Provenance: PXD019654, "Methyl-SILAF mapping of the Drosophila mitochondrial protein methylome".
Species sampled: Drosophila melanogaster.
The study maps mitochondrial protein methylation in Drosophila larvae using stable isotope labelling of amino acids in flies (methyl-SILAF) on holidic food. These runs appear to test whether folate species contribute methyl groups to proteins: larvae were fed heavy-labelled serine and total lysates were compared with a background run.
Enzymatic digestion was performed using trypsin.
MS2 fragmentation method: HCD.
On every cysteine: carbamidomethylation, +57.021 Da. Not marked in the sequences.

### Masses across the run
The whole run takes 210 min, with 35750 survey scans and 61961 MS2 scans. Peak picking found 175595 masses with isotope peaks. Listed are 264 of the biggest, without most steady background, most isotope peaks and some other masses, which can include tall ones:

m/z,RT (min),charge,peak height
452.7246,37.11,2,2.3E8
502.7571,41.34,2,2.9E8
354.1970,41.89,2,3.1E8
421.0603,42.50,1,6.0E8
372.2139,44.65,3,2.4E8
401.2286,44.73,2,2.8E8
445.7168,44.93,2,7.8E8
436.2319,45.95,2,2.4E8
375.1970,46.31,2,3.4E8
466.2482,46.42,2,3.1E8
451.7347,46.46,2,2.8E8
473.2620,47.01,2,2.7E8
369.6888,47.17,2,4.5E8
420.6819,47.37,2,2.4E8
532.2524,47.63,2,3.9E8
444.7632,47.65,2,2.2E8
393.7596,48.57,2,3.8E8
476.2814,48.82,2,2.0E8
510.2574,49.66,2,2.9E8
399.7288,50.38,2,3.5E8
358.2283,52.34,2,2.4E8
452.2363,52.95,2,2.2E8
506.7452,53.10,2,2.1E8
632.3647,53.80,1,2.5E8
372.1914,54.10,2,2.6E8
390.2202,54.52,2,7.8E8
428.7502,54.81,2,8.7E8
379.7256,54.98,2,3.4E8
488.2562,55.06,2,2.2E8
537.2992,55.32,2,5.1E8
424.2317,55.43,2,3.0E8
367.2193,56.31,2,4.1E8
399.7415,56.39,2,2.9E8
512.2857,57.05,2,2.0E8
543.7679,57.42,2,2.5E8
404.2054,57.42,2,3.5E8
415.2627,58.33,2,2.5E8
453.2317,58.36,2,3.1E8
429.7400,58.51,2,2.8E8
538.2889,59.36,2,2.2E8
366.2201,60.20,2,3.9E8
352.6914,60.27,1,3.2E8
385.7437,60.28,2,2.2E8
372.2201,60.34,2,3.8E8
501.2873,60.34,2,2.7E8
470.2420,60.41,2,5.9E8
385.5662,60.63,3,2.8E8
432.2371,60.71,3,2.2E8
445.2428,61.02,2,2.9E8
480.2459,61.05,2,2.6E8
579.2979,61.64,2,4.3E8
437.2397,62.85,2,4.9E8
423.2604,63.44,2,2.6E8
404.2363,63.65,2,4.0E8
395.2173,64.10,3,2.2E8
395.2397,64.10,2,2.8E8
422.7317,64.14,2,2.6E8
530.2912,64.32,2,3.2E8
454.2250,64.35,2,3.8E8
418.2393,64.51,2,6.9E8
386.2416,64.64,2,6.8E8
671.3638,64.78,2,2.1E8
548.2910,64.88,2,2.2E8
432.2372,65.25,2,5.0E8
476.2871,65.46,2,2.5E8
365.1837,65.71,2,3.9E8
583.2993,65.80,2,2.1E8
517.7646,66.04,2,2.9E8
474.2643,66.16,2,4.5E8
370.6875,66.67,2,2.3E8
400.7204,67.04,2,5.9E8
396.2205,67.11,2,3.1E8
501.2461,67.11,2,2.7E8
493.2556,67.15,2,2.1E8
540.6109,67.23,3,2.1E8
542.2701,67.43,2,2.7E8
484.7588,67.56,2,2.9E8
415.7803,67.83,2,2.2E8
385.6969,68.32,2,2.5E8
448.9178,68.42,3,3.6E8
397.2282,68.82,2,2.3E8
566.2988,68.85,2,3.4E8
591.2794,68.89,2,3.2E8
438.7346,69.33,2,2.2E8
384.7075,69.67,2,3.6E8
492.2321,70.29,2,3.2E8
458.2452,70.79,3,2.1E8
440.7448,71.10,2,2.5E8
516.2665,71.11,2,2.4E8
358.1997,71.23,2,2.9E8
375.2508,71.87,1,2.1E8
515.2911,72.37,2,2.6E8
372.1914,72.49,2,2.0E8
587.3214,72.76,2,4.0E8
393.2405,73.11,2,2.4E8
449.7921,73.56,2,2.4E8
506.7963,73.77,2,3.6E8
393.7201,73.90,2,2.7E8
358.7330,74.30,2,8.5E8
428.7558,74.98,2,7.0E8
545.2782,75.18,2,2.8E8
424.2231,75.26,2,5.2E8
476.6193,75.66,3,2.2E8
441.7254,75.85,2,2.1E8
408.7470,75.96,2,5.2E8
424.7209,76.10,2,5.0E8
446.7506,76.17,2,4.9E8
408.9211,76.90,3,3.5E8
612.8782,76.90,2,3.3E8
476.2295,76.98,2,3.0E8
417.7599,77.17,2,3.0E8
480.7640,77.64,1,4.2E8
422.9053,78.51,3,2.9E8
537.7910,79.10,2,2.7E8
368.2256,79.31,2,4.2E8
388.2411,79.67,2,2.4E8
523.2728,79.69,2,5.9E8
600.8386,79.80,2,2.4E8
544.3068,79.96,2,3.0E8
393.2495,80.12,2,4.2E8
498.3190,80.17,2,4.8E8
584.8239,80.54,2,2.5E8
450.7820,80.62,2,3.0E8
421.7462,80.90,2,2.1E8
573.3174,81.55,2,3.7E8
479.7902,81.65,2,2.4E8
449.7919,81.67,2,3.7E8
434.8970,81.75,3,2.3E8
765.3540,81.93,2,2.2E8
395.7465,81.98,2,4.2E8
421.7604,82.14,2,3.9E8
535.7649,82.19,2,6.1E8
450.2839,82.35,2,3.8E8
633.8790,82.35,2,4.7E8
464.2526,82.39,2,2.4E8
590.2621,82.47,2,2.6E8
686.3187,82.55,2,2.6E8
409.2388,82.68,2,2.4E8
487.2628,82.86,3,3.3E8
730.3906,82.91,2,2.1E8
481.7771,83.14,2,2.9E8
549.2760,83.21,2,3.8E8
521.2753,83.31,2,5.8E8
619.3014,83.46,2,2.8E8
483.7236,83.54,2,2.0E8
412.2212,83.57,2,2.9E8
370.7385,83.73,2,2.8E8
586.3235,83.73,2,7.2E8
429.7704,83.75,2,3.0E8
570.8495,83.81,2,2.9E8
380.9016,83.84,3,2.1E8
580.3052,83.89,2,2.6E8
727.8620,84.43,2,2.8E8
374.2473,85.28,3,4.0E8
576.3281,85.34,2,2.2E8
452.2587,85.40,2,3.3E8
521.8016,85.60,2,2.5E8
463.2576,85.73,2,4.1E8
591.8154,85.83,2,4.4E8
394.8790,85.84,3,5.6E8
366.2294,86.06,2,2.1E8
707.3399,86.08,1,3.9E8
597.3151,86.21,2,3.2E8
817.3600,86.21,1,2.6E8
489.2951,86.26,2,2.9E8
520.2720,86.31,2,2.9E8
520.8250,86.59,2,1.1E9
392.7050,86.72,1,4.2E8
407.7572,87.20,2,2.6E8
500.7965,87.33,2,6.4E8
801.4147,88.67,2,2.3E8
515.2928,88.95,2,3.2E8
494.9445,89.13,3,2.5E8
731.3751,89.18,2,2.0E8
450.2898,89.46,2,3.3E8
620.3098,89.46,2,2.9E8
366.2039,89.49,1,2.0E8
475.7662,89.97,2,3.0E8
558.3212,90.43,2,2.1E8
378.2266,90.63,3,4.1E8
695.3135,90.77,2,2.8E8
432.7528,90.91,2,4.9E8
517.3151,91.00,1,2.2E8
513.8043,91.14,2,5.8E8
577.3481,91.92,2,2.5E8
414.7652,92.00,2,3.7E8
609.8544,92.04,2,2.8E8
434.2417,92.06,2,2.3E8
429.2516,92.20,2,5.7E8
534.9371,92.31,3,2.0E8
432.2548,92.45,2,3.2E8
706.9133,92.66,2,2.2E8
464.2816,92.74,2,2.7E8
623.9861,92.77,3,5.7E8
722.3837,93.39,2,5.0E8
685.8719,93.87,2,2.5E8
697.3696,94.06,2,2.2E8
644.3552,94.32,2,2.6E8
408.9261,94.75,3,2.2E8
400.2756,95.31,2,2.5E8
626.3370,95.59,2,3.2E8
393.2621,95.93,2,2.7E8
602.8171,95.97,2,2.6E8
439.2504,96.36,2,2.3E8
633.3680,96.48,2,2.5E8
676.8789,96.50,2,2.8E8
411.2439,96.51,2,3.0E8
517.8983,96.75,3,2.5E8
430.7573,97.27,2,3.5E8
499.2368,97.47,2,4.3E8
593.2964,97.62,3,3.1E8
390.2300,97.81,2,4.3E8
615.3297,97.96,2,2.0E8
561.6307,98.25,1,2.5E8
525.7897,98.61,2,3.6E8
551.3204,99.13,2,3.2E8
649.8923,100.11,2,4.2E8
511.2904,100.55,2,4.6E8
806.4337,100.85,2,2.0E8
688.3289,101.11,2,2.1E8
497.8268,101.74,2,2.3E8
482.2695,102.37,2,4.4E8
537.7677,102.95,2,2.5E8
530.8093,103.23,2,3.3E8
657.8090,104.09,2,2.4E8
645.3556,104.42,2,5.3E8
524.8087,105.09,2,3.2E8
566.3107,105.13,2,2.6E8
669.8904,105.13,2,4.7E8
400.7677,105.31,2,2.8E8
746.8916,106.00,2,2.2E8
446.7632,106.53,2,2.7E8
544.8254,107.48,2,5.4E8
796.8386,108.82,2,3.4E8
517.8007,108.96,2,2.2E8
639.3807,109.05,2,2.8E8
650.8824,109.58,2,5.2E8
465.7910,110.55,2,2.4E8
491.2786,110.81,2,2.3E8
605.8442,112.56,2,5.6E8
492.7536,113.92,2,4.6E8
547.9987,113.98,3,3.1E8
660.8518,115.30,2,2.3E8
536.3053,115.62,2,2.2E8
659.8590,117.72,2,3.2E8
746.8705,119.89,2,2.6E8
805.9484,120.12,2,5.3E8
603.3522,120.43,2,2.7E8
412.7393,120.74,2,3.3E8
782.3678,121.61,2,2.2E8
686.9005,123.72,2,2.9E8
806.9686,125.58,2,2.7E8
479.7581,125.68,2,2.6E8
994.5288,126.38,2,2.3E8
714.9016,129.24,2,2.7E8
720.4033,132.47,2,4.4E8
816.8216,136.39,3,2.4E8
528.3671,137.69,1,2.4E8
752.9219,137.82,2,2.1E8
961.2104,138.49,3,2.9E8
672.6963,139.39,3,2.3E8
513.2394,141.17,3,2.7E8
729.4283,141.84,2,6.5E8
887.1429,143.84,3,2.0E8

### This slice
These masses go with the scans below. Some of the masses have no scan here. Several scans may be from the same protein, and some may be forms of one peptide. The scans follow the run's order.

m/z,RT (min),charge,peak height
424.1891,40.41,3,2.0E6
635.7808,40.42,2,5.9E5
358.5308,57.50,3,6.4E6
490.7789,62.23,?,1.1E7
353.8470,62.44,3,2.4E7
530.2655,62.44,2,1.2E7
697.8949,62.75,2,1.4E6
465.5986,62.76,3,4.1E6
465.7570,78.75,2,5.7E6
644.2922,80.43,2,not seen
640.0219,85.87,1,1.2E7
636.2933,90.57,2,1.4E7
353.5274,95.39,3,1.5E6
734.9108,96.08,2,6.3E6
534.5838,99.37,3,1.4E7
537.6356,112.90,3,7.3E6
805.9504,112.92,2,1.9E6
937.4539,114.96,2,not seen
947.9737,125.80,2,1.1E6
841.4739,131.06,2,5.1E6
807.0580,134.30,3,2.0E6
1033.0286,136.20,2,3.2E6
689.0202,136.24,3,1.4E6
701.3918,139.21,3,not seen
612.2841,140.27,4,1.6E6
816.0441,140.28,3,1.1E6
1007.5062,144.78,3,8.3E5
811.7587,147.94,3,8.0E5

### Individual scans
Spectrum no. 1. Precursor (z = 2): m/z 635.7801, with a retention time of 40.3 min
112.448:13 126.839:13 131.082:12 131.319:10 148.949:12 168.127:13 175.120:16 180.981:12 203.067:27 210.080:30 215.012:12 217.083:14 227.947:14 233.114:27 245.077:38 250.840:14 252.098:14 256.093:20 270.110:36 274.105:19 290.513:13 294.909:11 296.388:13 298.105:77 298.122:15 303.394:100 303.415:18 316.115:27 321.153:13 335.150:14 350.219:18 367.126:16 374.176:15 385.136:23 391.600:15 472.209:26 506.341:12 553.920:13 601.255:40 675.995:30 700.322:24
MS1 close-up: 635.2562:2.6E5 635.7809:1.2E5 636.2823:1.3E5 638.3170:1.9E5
Peaks accounted for:
ion	m/z
y1	175.120
y2	335.150
y3	472.209
y4	601.255
y5	700.322
What it could be:
1. EPSEQVEHCR (90%)

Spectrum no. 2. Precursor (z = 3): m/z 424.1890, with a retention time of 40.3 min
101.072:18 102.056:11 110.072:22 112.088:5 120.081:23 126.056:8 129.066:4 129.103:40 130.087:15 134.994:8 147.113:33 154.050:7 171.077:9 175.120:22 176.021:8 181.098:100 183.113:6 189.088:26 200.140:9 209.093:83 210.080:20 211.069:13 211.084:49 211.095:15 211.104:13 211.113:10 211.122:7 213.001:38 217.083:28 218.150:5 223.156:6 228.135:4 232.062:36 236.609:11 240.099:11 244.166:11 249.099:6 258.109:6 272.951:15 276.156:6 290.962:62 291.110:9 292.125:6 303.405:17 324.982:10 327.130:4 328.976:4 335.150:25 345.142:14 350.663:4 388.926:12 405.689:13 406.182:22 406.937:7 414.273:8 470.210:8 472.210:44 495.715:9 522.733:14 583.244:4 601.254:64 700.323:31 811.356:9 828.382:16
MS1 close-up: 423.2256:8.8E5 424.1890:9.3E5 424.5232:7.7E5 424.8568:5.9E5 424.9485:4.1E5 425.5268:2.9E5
The same neutral mass as scan 1, in a different charge state and at about the same time. The peaks in common include that scan's y1, y2, y3, y4 and y5.
Peaks accounted for:
ion	m/z
y1	175.120
y2	335.150
y3	472.210
y3(2+)	236.609
y4	601.254
y5	700.323
y5(2+)	350.663
y6	828.382
y8(2+)	522.733
y4-H2O	583.244
y4-H2O(2+)	292.125
y6-NH3	811.356
y6-H2O(2+)	405.689
y6-NH3(2+)	406.182
y7-H2O(2+)	470.210
b2-H2O	209.093
a1	102.056
internal SEQ-H2O	327.130
internal SEQ	345.142
Q immonium	101.072
H immonium	110.072
R-NH3 immonium	112.088
What it could be:
1. EPSEQVEHCR (99%)

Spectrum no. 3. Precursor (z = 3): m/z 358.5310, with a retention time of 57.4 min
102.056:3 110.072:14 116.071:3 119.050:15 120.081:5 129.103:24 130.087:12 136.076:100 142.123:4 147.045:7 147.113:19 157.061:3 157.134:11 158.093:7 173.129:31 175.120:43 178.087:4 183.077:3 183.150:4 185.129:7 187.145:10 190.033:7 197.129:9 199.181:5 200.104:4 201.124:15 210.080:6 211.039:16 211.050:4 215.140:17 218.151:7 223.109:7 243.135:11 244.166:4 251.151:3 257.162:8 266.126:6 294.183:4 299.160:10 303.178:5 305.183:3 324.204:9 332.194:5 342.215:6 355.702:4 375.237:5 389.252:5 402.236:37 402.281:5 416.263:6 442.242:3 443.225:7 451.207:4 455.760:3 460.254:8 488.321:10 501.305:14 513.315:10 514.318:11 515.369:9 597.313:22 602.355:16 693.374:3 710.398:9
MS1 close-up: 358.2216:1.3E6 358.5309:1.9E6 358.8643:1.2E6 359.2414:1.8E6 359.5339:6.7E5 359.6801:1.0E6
Peaks accounted for:
ion	m/z
y1	147.113
y2	218.151
y3	332.194
y4	460.254
y5	597.313
y5(2+)	299.160
y6	710.398
y6(2+)	355.702
y8(2+)	455.760
y1-H2O	129.103
y1-NH3	130.087
y2-NH3	201.124
y4-H2O	442.242
y4-NH3	443.225
y6-NH3	693.374
a2	223.109
internal HQNA	451.207
H immonium	110.072
Y immonium	136.076
What it could be:
1. YSLIHQNAK (99%)

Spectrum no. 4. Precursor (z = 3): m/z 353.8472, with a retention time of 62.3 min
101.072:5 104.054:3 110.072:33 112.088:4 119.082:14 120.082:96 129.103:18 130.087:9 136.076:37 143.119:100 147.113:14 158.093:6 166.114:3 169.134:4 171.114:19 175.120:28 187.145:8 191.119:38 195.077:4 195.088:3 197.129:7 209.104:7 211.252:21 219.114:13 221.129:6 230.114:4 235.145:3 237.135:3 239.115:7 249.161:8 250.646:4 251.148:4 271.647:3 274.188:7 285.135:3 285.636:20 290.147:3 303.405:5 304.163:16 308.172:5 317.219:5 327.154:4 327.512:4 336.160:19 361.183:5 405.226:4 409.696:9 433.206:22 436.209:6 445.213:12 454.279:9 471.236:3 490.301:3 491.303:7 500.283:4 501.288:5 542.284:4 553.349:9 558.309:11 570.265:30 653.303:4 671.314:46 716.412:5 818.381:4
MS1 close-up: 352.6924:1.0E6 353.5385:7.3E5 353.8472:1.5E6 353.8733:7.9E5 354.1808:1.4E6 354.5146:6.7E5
Peaks accounted for:
ion	m/z
y1	175.120
y2	304.163
y3	433.206
y4	570.265
y4(2+)	285.636
y5	671.314
y5(2+)	336.160
y6	818.381
y6(2+)	409.696
y7(2+)	445.213
b2	171.114
y1-NH3	158.093
y5-H2O	653.303
y5-H2O(2+)	327.154
y7-H2O(2+)	436.209
a2	143.119
internal AF-CO	191.119
internal AF	219.114
internal TH	239.115
H immonium	110.072
R-NH3 immonium	112.088
F immonium	120.082
What it could be:
1. GLAFTHEER (99%)

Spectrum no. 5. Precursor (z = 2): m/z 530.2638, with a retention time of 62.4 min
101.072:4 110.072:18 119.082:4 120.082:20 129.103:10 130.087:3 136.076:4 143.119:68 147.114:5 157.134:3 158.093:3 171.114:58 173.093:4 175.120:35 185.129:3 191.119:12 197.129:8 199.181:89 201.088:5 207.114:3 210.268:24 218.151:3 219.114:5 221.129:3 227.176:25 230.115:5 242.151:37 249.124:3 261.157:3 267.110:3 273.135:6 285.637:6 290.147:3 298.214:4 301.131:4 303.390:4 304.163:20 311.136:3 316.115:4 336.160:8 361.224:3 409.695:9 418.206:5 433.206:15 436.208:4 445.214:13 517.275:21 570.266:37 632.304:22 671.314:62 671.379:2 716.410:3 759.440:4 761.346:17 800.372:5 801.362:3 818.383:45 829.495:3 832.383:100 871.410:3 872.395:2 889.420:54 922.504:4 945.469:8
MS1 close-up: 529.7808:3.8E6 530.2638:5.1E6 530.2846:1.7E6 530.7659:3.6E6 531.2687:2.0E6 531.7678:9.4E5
The same neutral mass as scan 4, at another charge and at about the same time. Recurring here: that scan's y3, y4, y4(2+), y5, y5(2+), y6, y6(2+) and y7(2+).
Peaks accounted for:
ion	m/z
y1	175.120
y2	304.163
y3	433.206
y4	570.266
y4(2+)	285.637
y5	671.314
y5(2+)	336.160
y6	818.383
y6(2+)	409.695
y7	889.420
y7(2+)	445.214
b2	171.114
b3	242.151
y1-NH3	158.093
y6-H2O	800.372
y6-NH3	801.362
y7-H2O	871.410
y7-NH3	872.395
y7-H2O(2+)	436.208
a2	143.119
internal LA-CO	157.134
internal LA	185.129
internal AF-CO	191.119
internal AF	219.114
internal FT-CO	221.129
internal FT	249.124
internal HE	267.110
H immonium	110.072
F immonium	120.082
What it could be:
1. GLAFTHEER (90%)

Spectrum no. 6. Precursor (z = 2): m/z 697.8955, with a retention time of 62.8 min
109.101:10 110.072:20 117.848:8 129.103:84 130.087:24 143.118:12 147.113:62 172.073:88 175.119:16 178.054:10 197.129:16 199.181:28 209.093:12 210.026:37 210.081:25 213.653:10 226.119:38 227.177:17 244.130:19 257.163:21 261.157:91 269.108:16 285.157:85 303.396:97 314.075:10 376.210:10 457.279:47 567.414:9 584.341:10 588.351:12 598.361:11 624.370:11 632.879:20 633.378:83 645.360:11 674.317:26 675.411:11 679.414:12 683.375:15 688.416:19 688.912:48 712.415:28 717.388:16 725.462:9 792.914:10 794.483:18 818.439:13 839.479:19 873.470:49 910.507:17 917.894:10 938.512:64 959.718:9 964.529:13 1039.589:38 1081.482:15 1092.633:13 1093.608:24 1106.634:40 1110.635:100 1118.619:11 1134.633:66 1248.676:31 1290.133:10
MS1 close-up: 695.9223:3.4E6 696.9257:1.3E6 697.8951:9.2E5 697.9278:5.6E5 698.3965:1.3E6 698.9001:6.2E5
Peaks accounted for:
ion	m/z
y1	147.113
y2	261.157
y4	457.279
y6	683.375
y7	839.479
y9	1039.589
y10	1110.635
b2	172.073
b3	285.157
b7	712.415
b9	938.512
b11	1134.633
b12	1248.676
y1-H2O	129.103
y1-NH3	130.087
y2-NH3	244.130
y10-NH3	1093.608
a3	257.163
a11	1106.634
internal PV	197.129
What it could be:
1. NGLATVRPEPVNK (99%)

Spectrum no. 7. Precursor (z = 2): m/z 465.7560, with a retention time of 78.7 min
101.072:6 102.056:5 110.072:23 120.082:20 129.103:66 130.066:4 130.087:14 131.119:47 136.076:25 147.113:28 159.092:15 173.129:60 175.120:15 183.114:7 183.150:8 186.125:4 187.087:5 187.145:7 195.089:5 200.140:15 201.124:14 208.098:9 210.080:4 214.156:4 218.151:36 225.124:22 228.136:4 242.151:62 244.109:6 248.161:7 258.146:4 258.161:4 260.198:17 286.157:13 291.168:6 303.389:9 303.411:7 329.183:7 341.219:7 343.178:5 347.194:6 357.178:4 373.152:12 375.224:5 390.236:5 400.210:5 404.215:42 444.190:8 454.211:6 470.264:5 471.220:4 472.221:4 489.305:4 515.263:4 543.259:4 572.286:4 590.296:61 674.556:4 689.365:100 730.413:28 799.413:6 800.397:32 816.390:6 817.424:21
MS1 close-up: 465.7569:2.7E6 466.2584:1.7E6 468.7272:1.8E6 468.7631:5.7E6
Peaks accounted for:
ion	m/z
y1	147.113
y2	218.151
y3	347.194
y4	404.215
y5	590.296
y6	689.365
y7	817.424
b2	242.151
b3	341.219
y1-H2O	129.103
y1-NH3	130.087
y2-H2O	200.140
y2-NH3	201.124
y3-H2O	329.183
y5-H2O	572.286
y7-H2O	799.413
y7-NH3	800.397
y7-H2O(2+)	400.210
b2-NH3	225.124
a2	214.156
internal QV	228.136
internal WG	244.109
internal VW-CO	258.161
internal VW	286.157
internal VWG	343.178
internal WGE	373.152
internal WGEA	444.190
internal VWGE	472.221
Q immonium	101.072
E immonium	102.056
W immonium	159.092
What it could be:
1. IQVWGEAK (99%)

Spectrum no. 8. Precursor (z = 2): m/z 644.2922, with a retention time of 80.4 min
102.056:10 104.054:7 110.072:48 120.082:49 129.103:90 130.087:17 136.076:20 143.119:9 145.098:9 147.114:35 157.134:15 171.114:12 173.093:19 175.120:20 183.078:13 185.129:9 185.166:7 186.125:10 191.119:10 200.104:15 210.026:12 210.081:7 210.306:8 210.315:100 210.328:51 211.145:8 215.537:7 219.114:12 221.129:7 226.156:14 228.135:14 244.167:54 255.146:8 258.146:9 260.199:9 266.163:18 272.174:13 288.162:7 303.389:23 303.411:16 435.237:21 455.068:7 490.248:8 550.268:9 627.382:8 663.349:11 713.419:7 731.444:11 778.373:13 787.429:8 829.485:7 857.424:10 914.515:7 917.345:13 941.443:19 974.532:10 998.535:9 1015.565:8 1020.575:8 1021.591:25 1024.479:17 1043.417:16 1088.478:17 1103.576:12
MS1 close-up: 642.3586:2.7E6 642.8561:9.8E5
Peaks accounted for:
ion	m/z
y1	175.120
y2	272.174
y3	435.237
y4	550.268
y5	663.349
y6	778.373
y7	941.443
y8	1088.478
b2	200.104
y2-NH3	255.146
y8-CH4SO	1024.479
b2-NH3	183.078
M immonium	104.054
Y immonium	136.076
What it could be:
1. AQM[Oxidation]YDLDYPR (99%)

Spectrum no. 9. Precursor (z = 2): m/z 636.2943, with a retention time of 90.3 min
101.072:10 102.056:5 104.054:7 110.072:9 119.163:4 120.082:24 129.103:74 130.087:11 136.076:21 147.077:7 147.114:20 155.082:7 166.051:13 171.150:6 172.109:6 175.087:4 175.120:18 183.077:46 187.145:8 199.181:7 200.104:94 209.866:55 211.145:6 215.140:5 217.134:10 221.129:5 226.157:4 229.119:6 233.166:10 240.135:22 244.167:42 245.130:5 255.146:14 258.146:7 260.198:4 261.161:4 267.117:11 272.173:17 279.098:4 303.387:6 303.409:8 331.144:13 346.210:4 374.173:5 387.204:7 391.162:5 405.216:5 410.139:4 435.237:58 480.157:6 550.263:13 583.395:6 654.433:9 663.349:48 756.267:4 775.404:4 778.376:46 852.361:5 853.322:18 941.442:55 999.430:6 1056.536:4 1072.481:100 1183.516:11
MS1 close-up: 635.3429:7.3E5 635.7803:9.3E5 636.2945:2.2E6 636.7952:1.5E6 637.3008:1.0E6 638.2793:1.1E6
Against scan 8, this peptide measures about 16.00 Da lighter. The peaks in common include scan 8's b2, y1, y2, y3, y4, y5, y6 and y7. Shifted by that mass: that scan's y8 to 1072.481.
Peaks accounted for:
ion	m/z
y1	175.120
y2	272.173
y3	435.237
y4	550.263
y5	663.349
y6	778.376
y7	941.442
y8	1072.481
b2	200.104
b3	331.144
y2-NH3	255.146
y9-NH3	1183.516
b2-NH3	183.077
a2	172.109
internal DL	229.119
internal YD	279.098
internal MYD	410.139
Q immonium	101.072
M immonium	104.054
Y immonium	136.076
What it could be:
1. AQMYDLDYPR (99%)

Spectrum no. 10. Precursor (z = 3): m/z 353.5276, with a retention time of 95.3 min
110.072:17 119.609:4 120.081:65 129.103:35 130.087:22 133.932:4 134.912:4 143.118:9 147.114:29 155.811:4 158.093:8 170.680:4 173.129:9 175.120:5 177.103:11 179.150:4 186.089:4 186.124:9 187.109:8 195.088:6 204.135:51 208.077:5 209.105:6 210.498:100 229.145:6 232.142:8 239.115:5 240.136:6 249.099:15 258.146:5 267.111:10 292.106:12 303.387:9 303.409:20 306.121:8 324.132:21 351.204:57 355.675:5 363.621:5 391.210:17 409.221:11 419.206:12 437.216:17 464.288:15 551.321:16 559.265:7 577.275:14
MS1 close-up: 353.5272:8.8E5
Peaks accounted for: -
What it could be: no reliable match

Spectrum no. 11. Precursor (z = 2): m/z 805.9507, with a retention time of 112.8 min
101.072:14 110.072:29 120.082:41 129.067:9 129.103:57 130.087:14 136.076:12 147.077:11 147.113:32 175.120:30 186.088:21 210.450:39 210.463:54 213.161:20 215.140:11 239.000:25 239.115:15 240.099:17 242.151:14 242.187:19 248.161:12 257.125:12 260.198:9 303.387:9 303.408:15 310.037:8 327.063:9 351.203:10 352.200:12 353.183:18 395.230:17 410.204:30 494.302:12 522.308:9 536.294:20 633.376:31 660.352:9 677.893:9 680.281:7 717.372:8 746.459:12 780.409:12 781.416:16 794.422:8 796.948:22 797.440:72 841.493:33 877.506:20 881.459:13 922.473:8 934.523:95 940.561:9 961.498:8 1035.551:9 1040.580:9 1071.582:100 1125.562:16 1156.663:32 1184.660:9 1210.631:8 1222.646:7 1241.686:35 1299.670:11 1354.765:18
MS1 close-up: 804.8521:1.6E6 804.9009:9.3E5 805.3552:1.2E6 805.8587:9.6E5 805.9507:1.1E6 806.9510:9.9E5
Peaks accounted for:
ion	m/z
y1	175.120
y5	633.376
y6	746.459
y7	877.506
y8	934.523
y9	1071.582
y9(2+)	536.294
y10	1184.660
y11	1241.686
y12	1354.765
y12(2+)	677.893
b2	257.125
b2-H2O	239.115
b2-NH3	240.099
b3-H2O	352.200
b3-NH3	353.183
b4-NH3	410.204
b5-H2O	522.308
b6-NH3	660.352
b7-NH3	717.372
b9-NH3	961.498
a1	101.072
p-H2O(2+)	796.948
p-NH3(2+)	797.440
internal QL	242.151
H immonium	110.072
Y immonium	136.076
What it could be:
1. QQLGIHGMLPYVVR (99%)

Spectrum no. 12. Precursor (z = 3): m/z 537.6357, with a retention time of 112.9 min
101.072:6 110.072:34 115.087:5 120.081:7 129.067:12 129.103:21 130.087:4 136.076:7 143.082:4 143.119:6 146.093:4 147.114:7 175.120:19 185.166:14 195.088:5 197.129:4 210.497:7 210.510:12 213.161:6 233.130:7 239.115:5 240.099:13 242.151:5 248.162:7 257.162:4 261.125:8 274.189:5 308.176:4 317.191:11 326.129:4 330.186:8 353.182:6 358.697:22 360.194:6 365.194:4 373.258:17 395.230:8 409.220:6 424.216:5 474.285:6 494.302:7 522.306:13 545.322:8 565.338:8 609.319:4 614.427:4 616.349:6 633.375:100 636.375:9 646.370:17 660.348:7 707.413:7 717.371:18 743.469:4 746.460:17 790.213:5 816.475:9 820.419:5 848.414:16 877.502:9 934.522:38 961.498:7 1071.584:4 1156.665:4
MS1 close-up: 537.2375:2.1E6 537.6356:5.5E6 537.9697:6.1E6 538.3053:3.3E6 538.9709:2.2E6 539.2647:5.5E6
The same neutral mass as scan 11, in a different charge state and at about the same time. Shared peaks include scan 11's y1, y5, y6, y7, y8 and y9.
Peaks accounted for:
ion	m/z
y1	175.120
y2	274.189
y3	373.258
y5	633.375
y5(2+)	317.191
y6	746.460
y7	877.502
y8	934.522
y9	1071.584
y2-NH3	257.162
y5-NH3	616.349
b2-H2O	239.115
b2-NH3	240.099
b3-NH3	353.182
b4-H2O	409.220
b5-H2O	522.306
b6-NH3	660.348
b6-H2O(2+)	330.186
b7-NH3	717.371
b7-H2O(2+)	358.697
b8-NH3	848.414
b8-H2O(2+)	424.216
b9-NH3	961.498
a1	101.072
internal HG	195.088
internal PY-CO	233.130
internal QL	242.151
internal PY	261.125
internal GIH	308.176
internal HGM	326.129
internal PYV	360.194
internal GIHG	365.194
H immonium	110.072
Y immonium	136.076
What it could be:
1. QQLGIHGMLPYVVR (99%)
Apparently also in the isolation window: EEGLTALWR, 2+, precursor 537.79. Ions: y3 474.285, y4 545.322, y5 646.370, y7 816.475

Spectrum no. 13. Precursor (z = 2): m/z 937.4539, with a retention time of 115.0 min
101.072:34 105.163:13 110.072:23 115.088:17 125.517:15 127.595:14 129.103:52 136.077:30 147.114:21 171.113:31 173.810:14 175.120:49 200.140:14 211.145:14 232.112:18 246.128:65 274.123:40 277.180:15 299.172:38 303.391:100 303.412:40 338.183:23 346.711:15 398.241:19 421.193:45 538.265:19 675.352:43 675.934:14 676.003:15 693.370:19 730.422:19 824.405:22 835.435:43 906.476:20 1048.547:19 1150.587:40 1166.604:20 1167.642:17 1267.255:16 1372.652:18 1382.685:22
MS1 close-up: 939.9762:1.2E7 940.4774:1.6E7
Peaks accounted for:
ion	m/z
y1	147.114
y4	538.265
y7	835.435
y8	906.476
y10	1150.587
b2	274.123
b3	421.193
y1-H2O	129.103
a2	246.128
Y immonium	136.077
What it could be:
1. CIFASGSPFAPVTYNNK selected as M+1 (90%)

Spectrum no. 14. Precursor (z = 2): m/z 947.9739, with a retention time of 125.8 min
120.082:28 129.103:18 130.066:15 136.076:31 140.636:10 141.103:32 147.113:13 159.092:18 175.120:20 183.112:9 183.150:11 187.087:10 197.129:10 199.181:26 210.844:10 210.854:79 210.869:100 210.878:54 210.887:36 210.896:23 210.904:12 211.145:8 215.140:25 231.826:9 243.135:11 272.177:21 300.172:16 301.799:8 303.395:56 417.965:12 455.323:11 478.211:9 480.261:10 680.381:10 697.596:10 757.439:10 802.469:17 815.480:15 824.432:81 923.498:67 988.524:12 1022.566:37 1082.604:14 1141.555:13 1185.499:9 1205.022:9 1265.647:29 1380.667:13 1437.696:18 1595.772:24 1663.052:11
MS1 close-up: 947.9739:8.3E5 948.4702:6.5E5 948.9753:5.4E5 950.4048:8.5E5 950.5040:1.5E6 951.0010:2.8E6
Peaks accounted for:
ion	m/z
y1	175.120
y4	480.261
y6	680.381
y8	824.432
y9	923.498
y10	1022.566
y12	1265.647
y13	1380.667
y14	1437.696
y16	1595.772
b2	300.172
a2	272.177
F immonium	120.082
W immonium	159.092
What it could be:
1. LWGTGDNEVVGSLSGFTR (99%)

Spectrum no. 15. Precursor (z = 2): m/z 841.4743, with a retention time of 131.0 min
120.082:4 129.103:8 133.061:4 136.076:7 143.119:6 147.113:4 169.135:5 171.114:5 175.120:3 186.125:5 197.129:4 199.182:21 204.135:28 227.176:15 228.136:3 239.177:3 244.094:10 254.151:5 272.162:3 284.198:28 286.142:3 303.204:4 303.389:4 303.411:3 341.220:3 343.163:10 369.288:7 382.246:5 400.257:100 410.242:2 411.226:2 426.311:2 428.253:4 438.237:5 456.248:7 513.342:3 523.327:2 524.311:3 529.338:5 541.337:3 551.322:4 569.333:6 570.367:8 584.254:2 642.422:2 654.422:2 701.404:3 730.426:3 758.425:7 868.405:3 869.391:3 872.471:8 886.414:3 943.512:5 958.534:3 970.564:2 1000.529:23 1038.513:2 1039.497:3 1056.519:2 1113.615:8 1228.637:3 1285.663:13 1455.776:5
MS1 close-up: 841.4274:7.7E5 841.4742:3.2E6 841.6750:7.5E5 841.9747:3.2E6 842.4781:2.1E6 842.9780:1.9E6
Peaks accounted for:
ion	m/z
y1	147.113
y2	204.135
y3	303.204
y4	400.257
y5	513.342
y6	570.367
y7	701.404
y8	758.425
y9	872.471
y10	943.512
y11	1000.529
y12	1113.615
y13	1228.637
y14	1285.663
y16	1455.776
b2	227.176
b3	284.198
b6	569.333
y1-H2O	129.103
y2-H2O	186.125
y4-H2O	382.246
b6-H2O	551.322
a2	199.182
a6	541.337
internal LG-CO	143.119
internal PV-CO	169.135
internal LG	171.114
internal PV	197.129
internal GLG	228.136
internal PVG	254.151
internal LGD	286.142
internal LGLG	341.220
internal GLGD	343.163
What it could be:
1. ILGLGDLGANGMGIPVGK (99%)

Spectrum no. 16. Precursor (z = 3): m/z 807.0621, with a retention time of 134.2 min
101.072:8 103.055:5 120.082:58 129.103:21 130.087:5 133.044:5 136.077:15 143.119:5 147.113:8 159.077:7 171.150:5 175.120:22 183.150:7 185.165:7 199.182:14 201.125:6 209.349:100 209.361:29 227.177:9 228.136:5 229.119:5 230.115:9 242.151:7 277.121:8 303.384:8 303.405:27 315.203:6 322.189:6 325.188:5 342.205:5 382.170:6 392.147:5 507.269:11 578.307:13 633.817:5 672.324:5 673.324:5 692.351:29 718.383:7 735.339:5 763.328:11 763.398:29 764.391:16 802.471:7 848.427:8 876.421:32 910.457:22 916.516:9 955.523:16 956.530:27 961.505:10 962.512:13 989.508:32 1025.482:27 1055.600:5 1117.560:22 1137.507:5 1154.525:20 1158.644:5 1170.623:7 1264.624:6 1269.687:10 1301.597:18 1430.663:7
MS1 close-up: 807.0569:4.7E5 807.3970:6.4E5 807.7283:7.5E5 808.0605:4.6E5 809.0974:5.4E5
Peaks accounted for:
ion	m/z
y1	175.120
y2	322.189
y4	507.269
y5	578.307
y6	692.351
y8	910.457
y9	1025.482
y10	1154.525
y11	1301.597
b6	763.328
b6(2+)	382.170
b7	876.421
b8	989.508
b9	1117.560
b10	1264.624
y10-NH3	1137.507
a6	735.339
a7	848.427
a8	961.505
internal LI-CO	199.182
internal LI	227.177
internal IQ	242.151
internal FE	277.121
internal FED	392.147
Q immonium	101.072
F immonium	120.082
C(cam) immonium	133.044
a8+i	962.512
What it could be:
1. RFGQNCLIQFEDFANANAFR selected as M+1 (99%)

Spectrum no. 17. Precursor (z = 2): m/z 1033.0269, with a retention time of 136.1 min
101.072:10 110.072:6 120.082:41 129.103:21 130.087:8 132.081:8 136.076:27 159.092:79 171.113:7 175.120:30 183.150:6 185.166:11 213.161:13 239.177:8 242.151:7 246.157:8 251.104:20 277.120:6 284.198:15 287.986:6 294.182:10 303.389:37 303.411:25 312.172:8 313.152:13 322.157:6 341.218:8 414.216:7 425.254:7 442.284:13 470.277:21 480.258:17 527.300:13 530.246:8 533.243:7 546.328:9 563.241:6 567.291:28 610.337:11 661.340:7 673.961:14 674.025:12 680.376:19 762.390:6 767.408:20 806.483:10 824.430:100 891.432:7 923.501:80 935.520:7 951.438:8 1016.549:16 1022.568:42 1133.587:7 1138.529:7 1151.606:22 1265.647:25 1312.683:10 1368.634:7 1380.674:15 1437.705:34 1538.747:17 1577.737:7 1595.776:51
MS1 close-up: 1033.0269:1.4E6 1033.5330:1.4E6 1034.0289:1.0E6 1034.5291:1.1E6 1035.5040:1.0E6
Compared with scan 14, this peptide measures about 170.11 Da heavier. Recurring here: scan 14's y6, y8, y9, y10, y12, y13, y14 and y16. Moved by the same mass: scan 14's b2 to 470.277 (b4 here).
Peaks accounted for:
ion	m/z
y1	175.120
y4	480.258
y5	567.291
y6	680.376
y7	767.408
y8	824.430
y9	923.501
y10	1022.568
y11	1151.606
y12	1265.647
y13	1380.674
y14	1437.705
y15	1538.747
y16	1595.776
y17(2+)	891.432
b2	171.113
b3	284.198
b4	470.277
b5	527.300
b6-H2O	610.337
a4	442.284
internal GLWG	414.216
F immonium	120.082
W immonium	159.092
What it could be:
1. LGLWGTGDNEVVGSLSGFTR (99%)

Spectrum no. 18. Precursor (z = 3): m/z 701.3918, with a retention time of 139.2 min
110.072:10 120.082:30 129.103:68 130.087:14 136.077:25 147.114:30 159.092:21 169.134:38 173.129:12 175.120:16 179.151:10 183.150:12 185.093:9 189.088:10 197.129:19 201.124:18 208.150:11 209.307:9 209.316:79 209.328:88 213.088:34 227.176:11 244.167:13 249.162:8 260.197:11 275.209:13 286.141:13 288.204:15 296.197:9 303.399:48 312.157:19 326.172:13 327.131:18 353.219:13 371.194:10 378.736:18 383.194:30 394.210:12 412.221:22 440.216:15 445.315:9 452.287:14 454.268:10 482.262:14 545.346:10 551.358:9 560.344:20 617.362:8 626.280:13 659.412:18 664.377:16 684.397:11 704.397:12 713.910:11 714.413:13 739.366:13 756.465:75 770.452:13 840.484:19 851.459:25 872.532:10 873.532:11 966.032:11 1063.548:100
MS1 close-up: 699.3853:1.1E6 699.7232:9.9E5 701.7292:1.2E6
Peaks accounted for:
ion	m/z
y1	175.120
y2	288.204
y5	617.362
y6	704.397
y7	851.459
y9	1063.548
b2	189.088
b7	684.397
b9	840.484
b4-H2O	371.194
F immonium	120.082
What it could be:
1. TSSIVPVVGVVPDFSLSELR selected as M+1 (90%)

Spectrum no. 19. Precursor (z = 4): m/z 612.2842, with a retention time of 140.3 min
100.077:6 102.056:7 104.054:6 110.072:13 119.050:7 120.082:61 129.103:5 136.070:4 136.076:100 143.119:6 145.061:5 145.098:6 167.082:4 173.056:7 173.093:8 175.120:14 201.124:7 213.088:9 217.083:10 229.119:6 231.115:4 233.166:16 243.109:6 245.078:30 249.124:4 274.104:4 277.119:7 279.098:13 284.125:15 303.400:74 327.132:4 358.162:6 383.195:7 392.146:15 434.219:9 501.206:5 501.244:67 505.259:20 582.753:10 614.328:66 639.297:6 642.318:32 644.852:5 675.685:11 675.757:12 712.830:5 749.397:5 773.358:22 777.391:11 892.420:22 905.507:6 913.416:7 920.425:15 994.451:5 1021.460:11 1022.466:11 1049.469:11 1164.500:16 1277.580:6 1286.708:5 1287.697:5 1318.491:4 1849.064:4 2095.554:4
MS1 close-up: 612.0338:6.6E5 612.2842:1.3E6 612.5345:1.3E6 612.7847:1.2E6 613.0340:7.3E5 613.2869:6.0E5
Peaks accounted for:
ion	m/z
y1	175.120
y3	434.219
y4	505.259
y5	642.318
y6	773.358
y7	920.425
y8	1049.469
y9	1164.500
y9(2+)	582.753
y10	1277.580
y10(2+)	639.297
y11(2+)	712.830
b5	501.244
b6	614.328
b7	777.391
b8	892.420
b9	1021.460
a7	749.397
internal GD-CO	145.061
internal AT-CO	145.098
internal GD	173.056
internal AT	173.093
internal DL-CO	201.124
internal DE-CO	217.083
internal DL	229.119
internal DE	245.078
internal EF-CO	249.124
internal TGD	274.104
internal EF	277.119
internal YD	279.098
internal IDE	358.162
internal DEF	392.146
E immonium	102.056
M immonium	104.054
H immonium	110.072
F immonium	120.082
Y immonium	136.076
b9+i	1022.466
What it could be:
1. RATGDLYDEFIDEFMHACVR selected as M+1 (99%)

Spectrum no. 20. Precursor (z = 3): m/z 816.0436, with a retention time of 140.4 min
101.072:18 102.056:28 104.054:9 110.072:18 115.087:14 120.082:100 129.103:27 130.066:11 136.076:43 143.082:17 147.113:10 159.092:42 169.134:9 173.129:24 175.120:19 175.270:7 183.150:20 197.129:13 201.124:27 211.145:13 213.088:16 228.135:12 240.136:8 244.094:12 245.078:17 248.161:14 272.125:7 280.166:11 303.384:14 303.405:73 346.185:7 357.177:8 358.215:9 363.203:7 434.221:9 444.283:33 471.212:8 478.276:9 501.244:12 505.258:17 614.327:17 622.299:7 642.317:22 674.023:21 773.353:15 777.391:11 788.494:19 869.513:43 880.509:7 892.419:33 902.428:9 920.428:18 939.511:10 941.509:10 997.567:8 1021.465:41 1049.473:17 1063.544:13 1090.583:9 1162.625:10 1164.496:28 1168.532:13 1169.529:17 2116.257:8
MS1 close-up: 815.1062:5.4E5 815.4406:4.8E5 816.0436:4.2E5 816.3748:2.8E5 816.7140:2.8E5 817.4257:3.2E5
Peaks accounted for:
ion	m/z
y1	175.120
y3	434.221
y4	505.258
y5	642.317
y6	773.353
y7	920.428
y8	1049.473
y9	1164.496
b5	501.244
b6	614.327
b7	777.391
b8	892.419
b9	1021.465
b10	1168.532
E immonium	102.056
M immonium	104.054
H immonium	110.072
F immonium	120.082
Y immonium	136.076
b10+i	1169.529
What it could be:
1. RATGDLYDEFIDEFMHACVR selected as M+1 (99%)

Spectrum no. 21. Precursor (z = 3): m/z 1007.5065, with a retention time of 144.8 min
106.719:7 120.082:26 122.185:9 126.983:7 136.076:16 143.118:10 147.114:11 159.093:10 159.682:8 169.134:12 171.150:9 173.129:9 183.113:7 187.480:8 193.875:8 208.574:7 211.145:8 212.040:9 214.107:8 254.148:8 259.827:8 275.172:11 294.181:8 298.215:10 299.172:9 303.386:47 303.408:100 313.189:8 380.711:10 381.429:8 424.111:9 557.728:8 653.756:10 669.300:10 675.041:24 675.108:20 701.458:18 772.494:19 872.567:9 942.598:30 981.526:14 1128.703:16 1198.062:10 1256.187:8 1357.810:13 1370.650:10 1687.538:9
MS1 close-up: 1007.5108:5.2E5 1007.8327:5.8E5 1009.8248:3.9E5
Peaks accounted for:
ion	m/z
y1	147.114
y7	701.458
y8	772.494
y10	942.598
y12	1128.703
y15	1357.810
b5	669.300
internal LLA	298.215
internal IQG	299.172
F immonium	120.082
Y immonium	136.076
What it could be:
1. YRDSFCTFNDDIQGTASVAVAGLLASLK selected as M+1 (90%)

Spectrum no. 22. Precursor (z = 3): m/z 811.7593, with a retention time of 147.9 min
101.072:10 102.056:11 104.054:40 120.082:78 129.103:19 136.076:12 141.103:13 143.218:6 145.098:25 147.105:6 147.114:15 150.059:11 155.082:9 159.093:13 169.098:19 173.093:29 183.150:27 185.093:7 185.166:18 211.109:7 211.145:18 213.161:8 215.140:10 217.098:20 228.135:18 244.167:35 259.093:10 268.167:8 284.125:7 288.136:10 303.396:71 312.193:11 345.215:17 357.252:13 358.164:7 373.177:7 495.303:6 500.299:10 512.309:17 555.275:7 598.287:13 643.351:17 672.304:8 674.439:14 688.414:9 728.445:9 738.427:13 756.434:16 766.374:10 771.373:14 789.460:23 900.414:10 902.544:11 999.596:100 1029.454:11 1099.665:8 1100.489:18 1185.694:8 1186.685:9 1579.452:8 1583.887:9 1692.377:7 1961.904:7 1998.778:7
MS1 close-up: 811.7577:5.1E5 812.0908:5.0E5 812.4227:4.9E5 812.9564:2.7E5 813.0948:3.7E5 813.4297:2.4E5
Peaks accounted for:
ion	m/z
y1	147.114
y2	244.167
y3	357.252
y6	688.414
y7	789.460
y8	902.544
y9	999.596
y9(2+)	500.299
y11	1185.694
b2	228.135
b5	672.304
b6	771.373
b7	900.414
b8	1029.454
b9	1100.489
y1-H2O	129.103
b2-NH3	211.109
internal PL-CO	183.150
internal PL	211.145
internal LT	215.140
internal EE	259.093
internal PLT	312.193
internal EEV	358.164
internal PLTSL	512.309
internal PLTSLM	643.351
E immonium	102.056
M immonium	104.054
F immonium	120.082
W immonium	159.093
What it could be:
1. LNWEEVEEAFSVPLTSLMLPK selected as M+1 (99%)

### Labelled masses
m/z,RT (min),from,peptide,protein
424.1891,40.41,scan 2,EPSEQVEHCR,Men
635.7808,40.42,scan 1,EPSEQVEHCR,Men
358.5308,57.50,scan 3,YSLIHQNAK,Men
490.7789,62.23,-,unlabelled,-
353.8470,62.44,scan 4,GLAFTHEER,Men
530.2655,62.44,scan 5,GLAFTHEER,Men
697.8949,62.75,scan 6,NGLATVRPEPVNK,Men
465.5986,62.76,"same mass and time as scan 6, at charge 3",NGLATVRPEPVNK,Men
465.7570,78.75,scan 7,IQVWGEAK,LP09908p (Q9VY79)
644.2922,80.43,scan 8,AQM[Oxidation]YDLDYPR,Men
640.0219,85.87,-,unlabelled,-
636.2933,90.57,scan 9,AQMYDLDYPR,Men
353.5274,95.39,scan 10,unlabelled,-
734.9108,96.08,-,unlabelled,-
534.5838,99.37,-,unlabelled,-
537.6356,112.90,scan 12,QQLGIHGMLPYVVR,Men
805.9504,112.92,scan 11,QQLGIHGMLPYVVR,Men
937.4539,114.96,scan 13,CIFASGSPFAPVTYNNK selected as M+1,Men
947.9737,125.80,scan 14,LWGTGDNEVVGSLSGFTR,Men
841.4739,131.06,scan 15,ILGLGDLGANGMGIPVGK,Men
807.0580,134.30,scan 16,RFGQNCLIQFEDFANANAFR selected as M+1,Men
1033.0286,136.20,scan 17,LGLWGTGDNEVVGSLSGFTR,Men
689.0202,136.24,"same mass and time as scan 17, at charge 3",LGLWGTGDNEVVGSLSGFTR,Men
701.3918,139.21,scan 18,TSSIVPVVGVVPDFSLSELR selected as M+1,LP09908p (Q9VY79)
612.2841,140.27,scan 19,RATGDLYDEFIDEFMHACVR selected as M+1,Men
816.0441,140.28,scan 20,RATGDLYDEFIDEFMHACVR selected as M+1,Men
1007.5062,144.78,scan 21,YRDSFCTFNDDIQGTASVAVAGLLASLK selected as M+1,Men
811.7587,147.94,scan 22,LNWEEVEEAFSVPLTSLMLPK selected as M+1,LP09908p (Q9VY79)

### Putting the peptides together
- Scans 1, 2, 3, 4, 5, 6, 8, 9, 11, 12, 13, 14, 15, 16, 17, 19, 20 and 21: 13 peptides of Malic enzyme (Men, Q9NIW2). These scans cover residues 202-221, 230-262, 316-324, 359-376, 418-457, 462-489, 633-649, 728-740 and 746-755 of its 763 residues.
- Scans 7, 18 and 22: 3 peptides of LP09908p (Dmel\CG11095, Q9VY79). These scans cover residues 150-157 and 164-204 of its 283 residues.